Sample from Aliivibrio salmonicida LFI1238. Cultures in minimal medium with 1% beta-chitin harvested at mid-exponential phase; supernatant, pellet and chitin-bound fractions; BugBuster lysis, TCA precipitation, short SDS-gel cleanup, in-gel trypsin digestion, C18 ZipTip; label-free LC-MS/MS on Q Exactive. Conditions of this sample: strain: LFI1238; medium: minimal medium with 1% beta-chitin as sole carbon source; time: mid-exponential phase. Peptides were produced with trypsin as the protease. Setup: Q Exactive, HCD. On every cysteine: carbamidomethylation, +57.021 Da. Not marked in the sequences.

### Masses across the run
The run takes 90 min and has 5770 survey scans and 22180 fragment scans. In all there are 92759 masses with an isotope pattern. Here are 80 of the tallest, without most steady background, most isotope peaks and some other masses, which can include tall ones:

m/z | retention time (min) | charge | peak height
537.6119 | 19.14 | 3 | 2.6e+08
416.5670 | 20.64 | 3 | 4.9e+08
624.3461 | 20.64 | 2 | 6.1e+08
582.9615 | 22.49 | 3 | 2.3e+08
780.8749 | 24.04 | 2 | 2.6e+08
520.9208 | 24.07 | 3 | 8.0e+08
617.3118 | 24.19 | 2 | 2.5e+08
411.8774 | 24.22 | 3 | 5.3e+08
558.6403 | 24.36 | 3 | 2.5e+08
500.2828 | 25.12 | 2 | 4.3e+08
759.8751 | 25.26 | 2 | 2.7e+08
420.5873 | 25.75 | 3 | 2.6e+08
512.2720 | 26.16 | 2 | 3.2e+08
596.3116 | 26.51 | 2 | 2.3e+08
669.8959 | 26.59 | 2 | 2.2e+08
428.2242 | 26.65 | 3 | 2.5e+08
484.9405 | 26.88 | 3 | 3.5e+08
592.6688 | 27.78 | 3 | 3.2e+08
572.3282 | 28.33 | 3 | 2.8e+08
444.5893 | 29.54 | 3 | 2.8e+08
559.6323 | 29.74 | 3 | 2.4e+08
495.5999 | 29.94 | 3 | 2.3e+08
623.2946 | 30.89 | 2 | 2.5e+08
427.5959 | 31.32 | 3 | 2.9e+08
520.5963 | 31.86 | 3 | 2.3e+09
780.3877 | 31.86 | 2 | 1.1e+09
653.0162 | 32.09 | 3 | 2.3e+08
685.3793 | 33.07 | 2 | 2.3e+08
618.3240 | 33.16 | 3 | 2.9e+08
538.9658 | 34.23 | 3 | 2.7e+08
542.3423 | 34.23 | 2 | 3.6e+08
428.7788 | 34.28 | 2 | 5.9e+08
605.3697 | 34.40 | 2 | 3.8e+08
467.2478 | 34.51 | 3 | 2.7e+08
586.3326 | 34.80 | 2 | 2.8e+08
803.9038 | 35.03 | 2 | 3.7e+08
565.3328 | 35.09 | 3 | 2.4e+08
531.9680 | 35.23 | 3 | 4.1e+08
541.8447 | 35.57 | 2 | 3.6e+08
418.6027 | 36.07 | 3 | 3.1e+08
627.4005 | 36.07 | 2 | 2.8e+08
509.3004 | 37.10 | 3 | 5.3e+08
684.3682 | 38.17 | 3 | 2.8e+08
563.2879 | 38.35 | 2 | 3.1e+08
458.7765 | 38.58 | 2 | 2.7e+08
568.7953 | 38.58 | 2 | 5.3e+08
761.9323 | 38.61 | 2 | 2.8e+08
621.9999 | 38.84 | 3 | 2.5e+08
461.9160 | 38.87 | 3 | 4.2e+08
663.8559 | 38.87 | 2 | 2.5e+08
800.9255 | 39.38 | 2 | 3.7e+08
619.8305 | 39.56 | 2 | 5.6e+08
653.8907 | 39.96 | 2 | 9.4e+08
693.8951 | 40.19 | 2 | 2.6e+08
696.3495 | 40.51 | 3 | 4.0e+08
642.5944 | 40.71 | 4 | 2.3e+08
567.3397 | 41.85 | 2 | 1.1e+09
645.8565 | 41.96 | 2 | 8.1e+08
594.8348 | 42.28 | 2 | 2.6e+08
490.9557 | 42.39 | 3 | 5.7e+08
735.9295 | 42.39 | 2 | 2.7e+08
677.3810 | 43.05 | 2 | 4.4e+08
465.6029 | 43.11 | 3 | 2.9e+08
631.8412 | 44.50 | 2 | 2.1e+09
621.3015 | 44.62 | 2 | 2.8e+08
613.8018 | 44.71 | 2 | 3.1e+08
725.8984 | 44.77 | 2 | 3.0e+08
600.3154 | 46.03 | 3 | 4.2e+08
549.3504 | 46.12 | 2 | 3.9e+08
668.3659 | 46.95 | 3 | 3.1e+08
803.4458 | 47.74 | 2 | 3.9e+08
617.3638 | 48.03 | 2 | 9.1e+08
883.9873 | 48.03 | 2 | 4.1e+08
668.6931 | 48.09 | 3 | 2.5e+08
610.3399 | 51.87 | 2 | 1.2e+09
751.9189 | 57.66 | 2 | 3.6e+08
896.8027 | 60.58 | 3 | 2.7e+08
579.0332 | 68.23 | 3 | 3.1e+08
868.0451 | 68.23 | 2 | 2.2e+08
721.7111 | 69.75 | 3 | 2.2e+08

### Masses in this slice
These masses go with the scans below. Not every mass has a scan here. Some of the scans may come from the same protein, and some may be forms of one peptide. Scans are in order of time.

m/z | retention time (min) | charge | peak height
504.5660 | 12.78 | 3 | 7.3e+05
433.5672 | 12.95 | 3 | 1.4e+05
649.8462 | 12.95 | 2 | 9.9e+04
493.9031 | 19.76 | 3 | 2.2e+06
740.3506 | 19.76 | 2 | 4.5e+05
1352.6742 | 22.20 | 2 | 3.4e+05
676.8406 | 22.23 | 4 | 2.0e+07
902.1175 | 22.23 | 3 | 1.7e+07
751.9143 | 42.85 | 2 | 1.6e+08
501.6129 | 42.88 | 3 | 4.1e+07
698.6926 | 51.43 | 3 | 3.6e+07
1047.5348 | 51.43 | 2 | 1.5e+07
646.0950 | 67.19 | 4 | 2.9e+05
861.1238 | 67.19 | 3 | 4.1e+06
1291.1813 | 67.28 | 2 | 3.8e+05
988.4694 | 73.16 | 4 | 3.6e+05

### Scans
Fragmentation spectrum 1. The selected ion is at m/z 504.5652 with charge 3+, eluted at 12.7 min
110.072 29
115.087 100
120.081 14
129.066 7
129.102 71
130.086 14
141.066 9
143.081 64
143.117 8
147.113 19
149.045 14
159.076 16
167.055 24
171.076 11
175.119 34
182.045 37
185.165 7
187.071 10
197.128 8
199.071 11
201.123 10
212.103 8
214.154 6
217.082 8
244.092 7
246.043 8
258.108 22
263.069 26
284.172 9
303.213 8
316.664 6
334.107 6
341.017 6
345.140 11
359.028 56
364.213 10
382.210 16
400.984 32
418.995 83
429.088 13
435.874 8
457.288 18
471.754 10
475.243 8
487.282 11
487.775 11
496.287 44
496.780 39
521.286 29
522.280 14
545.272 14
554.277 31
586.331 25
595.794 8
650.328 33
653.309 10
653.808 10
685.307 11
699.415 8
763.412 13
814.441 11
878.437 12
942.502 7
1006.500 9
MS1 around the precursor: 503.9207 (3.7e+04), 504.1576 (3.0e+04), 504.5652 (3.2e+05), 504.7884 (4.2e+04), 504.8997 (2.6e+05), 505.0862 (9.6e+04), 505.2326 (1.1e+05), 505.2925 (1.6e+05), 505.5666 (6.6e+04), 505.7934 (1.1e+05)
Fragment annotation:
- 175.119: y1 +R
- 303.213: y2 +K
- 521.286: y4 +AM[Oxidation]
- 650.328: y5 +E
- 763.412: y6 +I
- 382.210: y6 2+
- 878.437: y7 +D
- 475.243: y8 2+ +A
- 1006.500: y9 +G
- 554.277: y10 2+ +T
- 685.307: y12 2+ +DM[Oxidation]
- 143.081: b2 +AA
- 258.108: b3 +D
- 457.288: y4-CH4SO
- 586.331: y5-CH4SO
- 316.664: y5-H2O 2+
- 699.415: y6-CH4SO
- 814.441: y7-CH4SO
- 942.502: y9-CH4SO
- 522.280: y10-CH4SO 2+
- 545.272: y10-H2O 2+
- 653.309: y12-CH4SO 2+
- 115.087: a2
- 244.092: GAD internal
- 334.107: ADM[Oxidation] internal
- 345.140: TGAD internal
- 653.808: y12-CH4SO 2+ iso1
Match: AADM[Oxidation]TGADIEAM[Oxidation]KR
P(correct): 0.99
Close rivals: none close
Source protein: Large ribosomal subunit protein uL11 (rplK, B6ENR7)

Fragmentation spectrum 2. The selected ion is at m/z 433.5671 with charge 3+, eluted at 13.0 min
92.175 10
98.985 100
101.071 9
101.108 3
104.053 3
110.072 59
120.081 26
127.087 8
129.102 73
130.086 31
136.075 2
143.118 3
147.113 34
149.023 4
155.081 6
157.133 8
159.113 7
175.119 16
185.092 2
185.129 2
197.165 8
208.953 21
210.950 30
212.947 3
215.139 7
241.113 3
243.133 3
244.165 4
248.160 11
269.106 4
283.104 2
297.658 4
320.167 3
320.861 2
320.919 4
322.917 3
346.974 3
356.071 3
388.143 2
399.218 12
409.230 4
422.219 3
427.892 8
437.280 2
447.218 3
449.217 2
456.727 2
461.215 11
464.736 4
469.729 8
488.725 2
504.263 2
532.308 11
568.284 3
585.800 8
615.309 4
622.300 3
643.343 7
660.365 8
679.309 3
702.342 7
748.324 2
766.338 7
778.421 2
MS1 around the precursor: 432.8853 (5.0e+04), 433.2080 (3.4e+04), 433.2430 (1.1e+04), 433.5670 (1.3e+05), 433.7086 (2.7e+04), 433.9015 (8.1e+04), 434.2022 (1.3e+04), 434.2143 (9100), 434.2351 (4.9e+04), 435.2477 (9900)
Fragment annotation:
- 147.113: y1 +K
- 248.160: y2 +T
- 532.308: y5 +GNL
- 660.365: y6 +Q
- 399.218: y7 2+ +H
- 464.736: y8 2+ +M
- 585.800: y10 2+ +LE
- 320.167: b5 2+
- 469.729: b8 2+ +QGN
- 129.102: y1-H2O
- 130.086: y1-NH3
- 643.343: y6-NH3
- 622.300: b5-NH3
- 461.215: b8-NH3 2+
- 568.284: b10-NH3 2+
- 101.108: a1
- 427.892: precursor-NH3 3+
- 101.071: imm(Q)
- 104.053: imm(M)
- 110.072: imm(H)
Match: KLEMHQGNLTK
P(correct): 0.99
Close rivals: none close
Source protein: ATP-dependent protease subunit HslV (hslV, B6EMM0)

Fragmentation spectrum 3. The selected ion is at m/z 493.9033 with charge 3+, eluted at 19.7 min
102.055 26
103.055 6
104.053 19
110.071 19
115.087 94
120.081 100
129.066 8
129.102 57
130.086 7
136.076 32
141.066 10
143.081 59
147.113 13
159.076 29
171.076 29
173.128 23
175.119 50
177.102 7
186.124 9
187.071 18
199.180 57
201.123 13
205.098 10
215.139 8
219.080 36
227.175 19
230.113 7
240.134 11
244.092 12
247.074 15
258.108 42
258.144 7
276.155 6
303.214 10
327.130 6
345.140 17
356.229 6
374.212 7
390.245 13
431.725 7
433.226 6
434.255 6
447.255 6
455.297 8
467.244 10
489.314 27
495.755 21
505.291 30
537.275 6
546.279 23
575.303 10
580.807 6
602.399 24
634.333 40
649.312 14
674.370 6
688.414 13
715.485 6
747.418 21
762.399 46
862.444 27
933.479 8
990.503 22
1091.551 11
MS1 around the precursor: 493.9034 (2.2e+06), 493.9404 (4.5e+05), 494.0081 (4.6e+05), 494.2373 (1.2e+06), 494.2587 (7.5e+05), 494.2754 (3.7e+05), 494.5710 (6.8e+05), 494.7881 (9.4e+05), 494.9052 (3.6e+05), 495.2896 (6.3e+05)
Against scan 1, this peptide measures about 31.99 Da lighter. Recurring here: scan 1's b2, b3, y1 and y2.
Fragment annotation:
- 175.119: y1 +R
- 303.214: y2 +K
- 434.255: y3 +M
- 505.291: y4 +A
- 634.333: y5 +E
- 747.418: y6 +I
- 374.212: y6 2+
- 862.444: y7 +D
- 431.725: y7 2+
- 933.479: y8 +A
- 467.244: y8 2+
- 990.503: y9 +G
- 495.755: y9 2+
- 1091.551: y10 +T
- 546.279: y10 2+
- 143.081: b2 +AA
- 258.108: b3 +D
- 537.275: y10-H2O 2+
- 115.087: a2
- 230.113: a3
- 244.092: GAD internal
- 345.140: TGAD internal
- 102.055: imm(E)
- 104.053: imm(M)
Match: AADMTGADIEAMKR
P(correct): 0.99
Close rivals: none close
Source protein: Large ribosomal subunit protein uL11 (rplK, B6ENR7)

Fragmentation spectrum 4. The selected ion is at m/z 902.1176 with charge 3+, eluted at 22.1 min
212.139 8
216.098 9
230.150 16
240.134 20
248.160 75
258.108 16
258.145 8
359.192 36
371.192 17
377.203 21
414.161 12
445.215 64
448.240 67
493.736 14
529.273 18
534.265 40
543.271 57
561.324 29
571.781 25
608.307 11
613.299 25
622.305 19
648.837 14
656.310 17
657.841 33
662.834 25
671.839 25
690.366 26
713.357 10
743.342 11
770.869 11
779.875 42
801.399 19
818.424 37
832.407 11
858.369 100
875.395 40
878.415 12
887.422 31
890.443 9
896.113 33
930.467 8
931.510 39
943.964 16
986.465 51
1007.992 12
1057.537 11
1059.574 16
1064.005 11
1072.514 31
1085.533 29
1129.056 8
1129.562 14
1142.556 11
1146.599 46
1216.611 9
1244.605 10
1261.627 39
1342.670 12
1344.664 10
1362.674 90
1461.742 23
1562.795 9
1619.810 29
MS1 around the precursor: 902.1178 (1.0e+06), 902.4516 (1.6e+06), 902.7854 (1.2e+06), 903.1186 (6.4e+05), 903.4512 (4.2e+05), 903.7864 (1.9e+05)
Fragment annotation:
- 248.160: y2 +TK
- 377.203: y3 +E
- 448.240: y4 +A
- 561.324: y5 +I
- 690.366: y6 +E
- 818.424: y7 +Q
- 931.510: y8 +I
- 1059.574: y9 +Q
- 1146.599: y10 +S
- 1261.627: y11 +D
- 1362.674: y12 +T
- 1461.742: y13 +V
- 1562.795: y14 +T
- 1619.810: y15 +G
- 445.215: b5
- 656.310: b7 +PN
- 743.342: b8 +S
- 858.369: b9 +D
- 986.465: b10 +K
- 493.736: b10 2+
- 1085.533: b11 +V
- 543.271: b11 2+
- 1142.556: b12 +G
- 571.781: b12 2+
- 622.305: b13 2+ +T
- 1342.670: b14 +V
- 671.839: b14 2+
- 779.875: b16 2+ +TD
- 887.422: b18 2+ +SQ
- 943.964: b19 2+ +I
- 1007.992: b20 2+ +Q
- 1072.514: b21 2+ +E
- 1129.056: b22 2+ +I
- 230.150: y2-H2O
- 359.192: y3-H2O
- 801.399: y7-NH3
- 1244.605: y11-NH3
- 1344.664: y12-H2O
- 534.265: b11-H2O 2+
- 613.299: b13-H2O 2+
- 662.834: b14-H2O 2+
- 713.357: b15-H2O 2+
- 770.869: b16-H2O 2+
- 878.415: b18-H2O 2+
- 1064.005: b21-NH3 2+
- 1057.537: a11
- 896.113: precursor-H2O 3+
- 216.098: SQ internal
- 240.134: VGT-H2O internal
- 258.108: QE internal
- 258.145: VGT internal
- 371.192: IQE internal
- 414.161: PNSD internal
- 1129.562: b22 2+ iso1
Match: SGSGRPNSDKVGTVTDSQIQEIAETK
P(correct): 0.99
Close rivals: none close
Source protein: Large ribosomal subunit protein uL11 (rplK, B6ENR7)

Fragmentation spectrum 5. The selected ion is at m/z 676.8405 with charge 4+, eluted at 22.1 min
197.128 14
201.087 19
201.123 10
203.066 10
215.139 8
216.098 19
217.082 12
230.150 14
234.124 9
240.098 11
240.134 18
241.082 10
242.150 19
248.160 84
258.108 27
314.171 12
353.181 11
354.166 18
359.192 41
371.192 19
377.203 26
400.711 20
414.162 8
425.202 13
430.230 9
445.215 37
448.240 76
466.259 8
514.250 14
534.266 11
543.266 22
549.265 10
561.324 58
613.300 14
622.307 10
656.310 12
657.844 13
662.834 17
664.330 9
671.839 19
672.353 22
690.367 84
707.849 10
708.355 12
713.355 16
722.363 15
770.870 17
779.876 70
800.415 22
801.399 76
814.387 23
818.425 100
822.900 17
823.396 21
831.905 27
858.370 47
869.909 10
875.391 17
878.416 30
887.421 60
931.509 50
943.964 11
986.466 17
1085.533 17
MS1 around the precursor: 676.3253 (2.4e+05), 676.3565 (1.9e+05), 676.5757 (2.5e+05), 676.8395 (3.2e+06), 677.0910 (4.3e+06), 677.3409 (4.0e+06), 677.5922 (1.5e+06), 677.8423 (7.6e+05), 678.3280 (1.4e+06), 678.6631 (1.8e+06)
Same neutral mass as scan 4, at another charge and at about the same time. Recurring here: that scan's b19 2+, y2, y3, y4, y5, y6, y7 and y8.
Fragment annotation:
- 248.160: y2 +TK
- 377.203: y3 +E
- 448.240: y4 +A
- 561.324: y5 +I
- 690.367: y6 +E
- 818.425: y7 +Q
- 931.509: y8 +I
- 466.259: y8 2+
- 445.215: b5
- 656.310: b7 +PN
- 858.370: b9 +SD
- 986.466: b10 +K
- 1085.533: b11 +V
- 543.266: b11 2+
- 622.307: b13 2+ +GT
- 671.839: b14 2+ +V
- 722.363: b15 2+ +T
- 779.876: b16 2+ +D
- 823.396: b17 2+ +S
- 549.265: b17 3+
- 887.421: b18 2+ +Q
- 943.964: b19 2+ +I
- 230.150: y2-H2O
- 359.192: y3-H2O
- 430.230: y4-H2O
- 672.353: y6-H2O
- 800.415: y7-H2O
- 801.399: y7-NH3
- 400.711: y7-H2O 2+
- 534.266: b11-H2O 2+
- 613.300: b13-H2O 2+
- 662.834: b14-H2O 2+
- 713.355: b15-H2O 2+
- 770.870: b16-H2O 2+
- 814.387: b17-H2O 2+
- 878.416: b18-H2O 2+
- 201.087: AE internal
- 201.123: TV internal
- 203.066: SD internal
- 216.098: SQ internal
- 217.082: TD internal
- 240.098: QE-H2O internal
- 242.150: QI internal
- 258.108: QE internal
- 314.171: EIA internal
- 353.181: IQE-H2O internal
- 371.192: IQE internal
- 414.162: PNSD internal
Match: SGSGRPNSDKVGTVTDSQIQEIAETK
P(correct): 0.99
Close rivals: none close
Source protein: Large ribosomal subunit protein uL11 (rplK, B6ENR7)

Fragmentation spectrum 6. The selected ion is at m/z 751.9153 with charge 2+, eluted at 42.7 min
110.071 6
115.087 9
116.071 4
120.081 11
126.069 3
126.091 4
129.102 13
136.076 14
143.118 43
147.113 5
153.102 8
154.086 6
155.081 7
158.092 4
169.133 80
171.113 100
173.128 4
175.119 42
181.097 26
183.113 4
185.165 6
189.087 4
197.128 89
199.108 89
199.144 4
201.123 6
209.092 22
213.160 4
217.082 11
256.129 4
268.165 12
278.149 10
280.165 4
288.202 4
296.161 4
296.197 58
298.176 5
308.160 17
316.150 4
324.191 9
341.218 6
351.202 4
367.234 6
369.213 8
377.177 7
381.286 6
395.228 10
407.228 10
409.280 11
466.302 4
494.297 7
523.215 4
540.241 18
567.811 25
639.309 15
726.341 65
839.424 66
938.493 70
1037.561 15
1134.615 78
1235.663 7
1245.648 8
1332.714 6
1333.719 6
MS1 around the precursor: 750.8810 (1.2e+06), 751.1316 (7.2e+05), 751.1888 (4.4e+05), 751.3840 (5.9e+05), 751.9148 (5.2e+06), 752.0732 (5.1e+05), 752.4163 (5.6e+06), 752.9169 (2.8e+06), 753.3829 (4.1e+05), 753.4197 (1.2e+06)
Fragment annotation:
- 175.119: y1 +R
- 377.177: y3 +SD
- 540.241: y4 +Y
- 639.309: y5 +V
- 726.341: y6 +S
- 839.424: y7 +I
- 938.493: y8 +V
- 1037.561: y9 +V
- 1134.615: y10 +P
- 567.811: y10 2+
- 1235.663: y11 +T
- 1332.714: y12 +P
- 171.113: b2 +GL
- 268.165: b3 +P
- 369.213: b4 +T
- 158.092: y1-NH3
- 523.215: y4-NH3
- 153.102: b2-H2O
- 351.202: b4-H2O
- 143.118: a2
- 341.218: a4
- 169.133: PV-CO internal
- 173.128: IS-CO internal
- 181.097: PT-H2O internal
- 183.113: IS-H2O internal
- 185.165: VI-CO internal
- 197.128: PV internal
- 199.108: PT internal
- 199.144: VV internal
- 201.123: IS internal
- 213.160: VI internal
- 278.149: PTP-H2O internal
- 280.165: TPV-H2O internal
- 296.161: PTP internal
- 296.197: PVV internal
- 298.176: TPV internal
- 395.228: PTPV internal
- 409.280: PVVI internal
- 494.297: PTPVV internal
- 136.076: imm(Y)
- 1333.719: y12 iso1
Match: GLPTPVVISVYSDR
P(correct): 0.99
Close rivals: none close
Source protein: Large ribosomal subunit protein uL11 (rplK, B6ENR7)

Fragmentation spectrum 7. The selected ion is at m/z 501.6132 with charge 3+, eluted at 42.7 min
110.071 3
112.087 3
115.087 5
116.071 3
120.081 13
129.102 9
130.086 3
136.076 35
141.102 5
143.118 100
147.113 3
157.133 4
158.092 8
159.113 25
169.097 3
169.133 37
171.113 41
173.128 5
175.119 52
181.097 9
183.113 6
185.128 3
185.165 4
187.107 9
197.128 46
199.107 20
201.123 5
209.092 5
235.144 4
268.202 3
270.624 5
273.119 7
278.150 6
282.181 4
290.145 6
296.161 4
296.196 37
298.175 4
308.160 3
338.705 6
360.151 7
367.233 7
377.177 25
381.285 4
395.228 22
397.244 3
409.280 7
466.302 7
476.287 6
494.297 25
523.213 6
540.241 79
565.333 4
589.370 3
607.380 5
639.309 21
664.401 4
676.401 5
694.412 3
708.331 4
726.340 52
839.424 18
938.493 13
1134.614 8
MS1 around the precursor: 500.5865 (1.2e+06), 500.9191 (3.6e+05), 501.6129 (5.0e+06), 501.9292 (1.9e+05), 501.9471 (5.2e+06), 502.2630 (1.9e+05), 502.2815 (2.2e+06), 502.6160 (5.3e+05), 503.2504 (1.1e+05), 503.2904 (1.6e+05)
The same neutral mass as scan 6, at another charge and at about the same time. The peaks in common include that scan's y1, y3, y4, y5, y6, y7, y8 and y10.
Fragment annotation:
- 175.119: y1 +R
- 290.145: y2 +D
- 377.177: y3 +S
- 540.241: y4 +Y
- 270.624: y4 2+
- 639.309: y5 +V
- 726.340: y6 +S
- 839.424: y7 +I
- 938.493: y8 +V
- 1134.614: y10 +PV
- 171.113: b2 +GL
- 565.333: b6
- 664.401: b7 +V
- 158.092: y1-NH3
- 273.119: y2-NH3
- 360.151: y3-NH3
- 523.213: y4-NH3
- 708.331: y6-H2O
- 143.118: a2
- 159.113: SV-CO internal
- 169.097: SV-H2O internal
- 169.133: PV-CO internal
- 173.128: IS-CO internal
- 181.097: PT-H2O internal
- 183.113: IS-H2O internal
- 187.107: SV internal
- 197.128: PV internal
- 199.107: PT internal
- 201.123: IS internal
- 278.150: PTP-H2O internal
- 296.161: PTP internal
- 296.196: PVV internal
- 298.175: TPV internal
- 395.228: PTPV internal
- 397.244: TPVV internal
- 409.280: PVVI internal
- 494.297: PTPVV internal
- 607.380: PTPVVI internal
- 112.087: imm(R-NH3)
- 136.076: imm(Y)
Match: GLPTPVVISVYSDR
P(correct): 0.99
Close rivals: none close
Source protein: Large ribosomal subunit protein uL11 (rplK, B6ENR7)

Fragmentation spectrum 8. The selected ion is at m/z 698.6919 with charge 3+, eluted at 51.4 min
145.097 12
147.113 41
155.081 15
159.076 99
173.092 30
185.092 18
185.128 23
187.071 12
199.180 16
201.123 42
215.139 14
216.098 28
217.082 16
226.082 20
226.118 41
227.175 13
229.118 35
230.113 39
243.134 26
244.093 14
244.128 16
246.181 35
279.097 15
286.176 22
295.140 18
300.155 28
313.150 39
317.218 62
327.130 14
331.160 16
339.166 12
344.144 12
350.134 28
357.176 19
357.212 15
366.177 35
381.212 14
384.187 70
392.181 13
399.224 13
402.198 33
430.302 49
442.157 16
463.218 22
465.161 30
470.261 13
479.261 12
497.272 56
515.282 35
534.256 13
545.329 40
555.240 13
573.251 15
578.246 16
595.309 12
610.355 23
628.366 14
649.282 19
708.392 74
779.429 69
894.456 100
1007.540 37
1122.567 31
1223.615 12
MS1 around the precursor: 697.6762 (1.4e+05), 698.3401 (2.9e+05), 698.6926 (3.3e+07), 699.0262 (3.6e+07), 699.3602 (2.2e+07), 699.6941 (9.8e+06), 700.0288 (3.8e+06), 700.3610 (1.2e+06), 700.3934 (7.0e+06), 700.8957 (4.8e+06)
Fragment annotation:
- 147.113: y1 +K
- 246.181: y2 +V
- 317.218: y3 +A
- 430.302: y4 +I
- 545.329: y5 +D
- 708.392: y6 +Y
- 779.429: y7 +A
- 894.456: y8 +D
- 1007.540: y9 +L
- 1122.567: y10 +D
- 1223.615: y11 +T
- 159.076: b2 +SA
- 230.113: b3 +A
- 331.160: b4 +T
- 402.198: b5 +A
- 515.282: b6 +L
- 628.366: b7 +L
- 381.212: y7-H2O 2+
- 313.150: b4-H2O
- 384.187: b5-H2O
- 497.272: b6-H2O
- 610.355: b7-H2O
- 145.097: AT-CO internal
- 155.081: AT-H2O internal
- 173.092: AT internal
- 185.128: AL internal
- 187.071: DA internal
- 199.180: LL-CO internal
- 201.123: DL-CO internal
- 215.139: LE-CO internal
- 216.098: NT internal
- 217.082: TD internal
- 226.082: EN-H2O internal
- 226.118: AAT-H2O internal
- 227.175: LL internal
- 229.118: DL internal
- 243.134: LE internal
- 244.093: EN internal
- 244.128: AAT internal
- 279.097: YD internal
- 286.176: TAL internal
- 300.155: LDA internal
- 339.166: LEN-H2O internal
- 344.144: DLD internal
- 350.134: DAY internal
- 357.176: LEN internal
- 357.212: ATAL internal
- 392.181: YDI internal
- 399.224: DIAV internal
- 463.218: LDAY internal
- 465.161: DAYD internal
- 470.261: LLEN internal
Match: SAATALLENTDLDAYDIAVK
P(correct): 0.99
Close rivals: none close
Source protein: ATP-dependent protease subunit HslV (hslV, B6EMM0)

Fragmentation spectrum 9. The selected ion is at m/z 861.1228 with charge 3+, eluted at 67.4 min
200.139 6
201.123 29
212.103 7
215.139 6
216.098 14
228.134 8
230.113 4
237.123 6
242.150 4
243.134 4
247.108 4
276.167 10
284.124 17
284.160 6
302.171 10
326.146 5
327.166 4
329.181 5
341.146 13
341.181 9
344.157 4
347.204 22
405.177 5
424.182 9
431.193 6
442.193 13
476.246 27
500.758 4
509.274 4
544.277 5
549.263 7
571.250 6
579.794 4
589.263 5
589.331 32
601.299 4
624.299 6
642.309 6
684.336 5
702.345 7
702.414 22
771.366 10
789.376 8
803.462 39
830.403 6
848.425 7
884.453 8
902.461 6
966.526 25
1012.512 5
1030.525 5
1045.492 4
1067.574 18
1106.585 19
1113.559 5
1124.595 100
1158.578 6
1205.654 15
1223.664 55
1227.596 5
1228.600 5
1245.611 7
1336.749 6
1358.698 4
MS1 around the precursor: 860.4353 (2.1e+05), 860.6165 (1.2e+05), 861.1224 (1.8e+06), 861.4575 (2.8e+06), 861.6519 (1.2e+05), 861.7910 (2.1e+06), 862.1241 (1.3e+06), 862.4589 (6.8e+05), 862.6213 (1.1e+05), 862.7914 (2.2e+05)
Fragment annotation:
- 276.167: y2 +TR
- 347.204: y3 +A
- 476.246: y4 +E
- 589.331: y5 +L
- 702.414: y6 +L
- 803.462: y7 +T
- 966.526: y8 +Y
- 1067.574: y9 +T
- 1124.595: y10 +G
- 1223.664: y11 +V
- 1336.749: y12 +I
- 201.123: b2 +SI
- 302.171: b3 +T
- 642.309: b7
- 789.376: b8 +F
- 902.461: b9 +I
- 1030.525: b10 +Q
- 1245.611: b12 +TN
- 1358.698: b13 +I
- 230.113: y4-NH3 2+
- 1106.585: y10-H2O
- 1205.654: y11-H2O
- 284.160: b3-H2O
- 341.181: b4-H2O
- 509.274: b6-H2O
- 624.299: b7-H2O
- 771.366: b8-H2O
- 884.453: b9-H2O
- 1012.512: b10-H2O
- 1113.559: b11-H2O
- 1227.596: b12-H2O
- 200.139: NI-CO internal
- 215.139: IT internal
- 216.098: TN internal
- 228.134: NI internal
- 242.150: IQ internal
- 243.134: LE internal
- 284.124: PAD internal
- 326.146: QTN-H2O internal
- 327.166: TGPA internal
- 329.181: TNI internal
- 341.146: GPAD internal
- 344.157: QTN internal
- 431.193: PADF internal
- 544.277: PADFI internal
- 1228.600: b12-H2O iso1
Match: SITGPADFIQTNIVGTYTLLEATR
P(correct): 0.99
Close rivals: none close
Source protein: dTDP-glucose 4,6-dehydratase (rmlB, B6EHC6)

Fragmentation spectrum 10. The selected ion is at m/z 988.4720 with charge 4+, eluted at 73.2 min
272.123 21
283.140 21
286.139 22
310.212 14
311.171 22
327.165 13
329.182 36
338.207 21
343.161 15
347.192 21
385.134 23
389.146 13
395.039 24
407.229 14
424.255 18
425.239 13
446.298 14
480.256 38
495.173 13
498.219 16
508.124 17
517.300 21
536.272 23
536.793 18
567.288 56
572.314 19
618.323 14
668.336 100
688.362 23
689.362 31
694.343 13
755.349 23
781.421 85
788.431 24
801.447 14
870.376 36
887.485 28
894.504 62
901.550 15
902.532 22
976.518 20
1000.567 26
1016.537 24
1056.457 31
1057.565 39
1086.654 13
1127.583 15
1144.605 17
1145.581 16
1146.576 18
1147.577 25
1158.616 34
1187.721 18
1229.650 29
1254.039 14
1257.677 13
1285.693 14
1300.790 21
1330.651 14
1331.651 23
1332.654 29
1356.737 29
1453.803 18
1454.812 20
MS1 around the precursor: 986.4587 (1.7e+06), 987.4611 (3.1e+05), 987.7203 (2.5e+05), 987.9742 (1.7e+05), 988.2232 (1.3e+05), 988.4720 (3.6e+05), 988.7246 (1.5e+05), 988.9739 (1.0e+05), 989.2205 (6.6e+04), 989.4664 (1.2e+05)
Fragment annotation: none made
Match: unknown

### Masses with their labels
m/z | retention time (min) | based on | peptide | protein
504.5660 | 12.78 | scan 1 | AADM[Oxidation]TGADIEAM[Oxidation]KR | rplK
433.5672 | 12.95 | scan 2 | KLEMHQGNLTK | hslV
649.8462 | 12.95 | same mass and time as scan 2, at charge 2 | KLEMHQGNLTK | hslV
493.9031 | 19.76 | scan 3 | AADMTGADIEAMKR | rplK
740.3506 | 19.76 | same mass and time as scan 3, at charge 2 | AADMTGADIEAMKR | rplK
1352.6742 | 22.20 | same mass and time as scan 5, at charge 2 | SGSGRPNSDKVGTVTDSQIQEIAETK | rplK
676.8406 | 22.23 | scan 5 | SGSGRPNSDKVGTVTDSQIQEIAETK | rplK
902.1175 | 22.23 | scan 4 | SGSGRPNSDKVGTVTDSQIQEIAETK | rplK
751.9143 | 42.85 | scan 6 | GLPTPVVISVYSDR | rplK
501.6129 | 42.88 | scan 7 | GLPTPVVISVYSDR | rplK
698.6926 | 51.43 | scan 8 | SAATALLENTDLDAYDIAVK | hslV
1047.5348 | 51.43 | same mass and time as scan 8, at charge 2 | SAATALLENTDLDAYDIAVK | hslV
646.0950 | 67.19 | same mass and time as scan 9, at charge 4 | SITGPADFIQTNIVGTYTLLEATR | rmlB
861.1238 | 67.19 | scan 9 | SITGPADFIQTNIVGTYTLLEATR | rmlB
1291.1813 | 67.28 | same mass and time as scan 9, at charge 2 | SITGPADFIQTNIVGTYTLLEATR | rmlB
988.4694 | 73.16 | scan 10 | no label | -

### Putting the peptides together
- Scans 1, 3, 4, 5, 6 and 7: 3 peptides of Large ribosomal subunit protein uL11 (rplK, B6ENR7). These scans cover residues 52-65 and 88-127 of its 142 residues.
- Scans 2 and 8: 2 peptides of ATP-dependent protease subunit HslV (hslV, B6EMM0). These scans cover residues 64-74 and 132-151 of its 176 residues.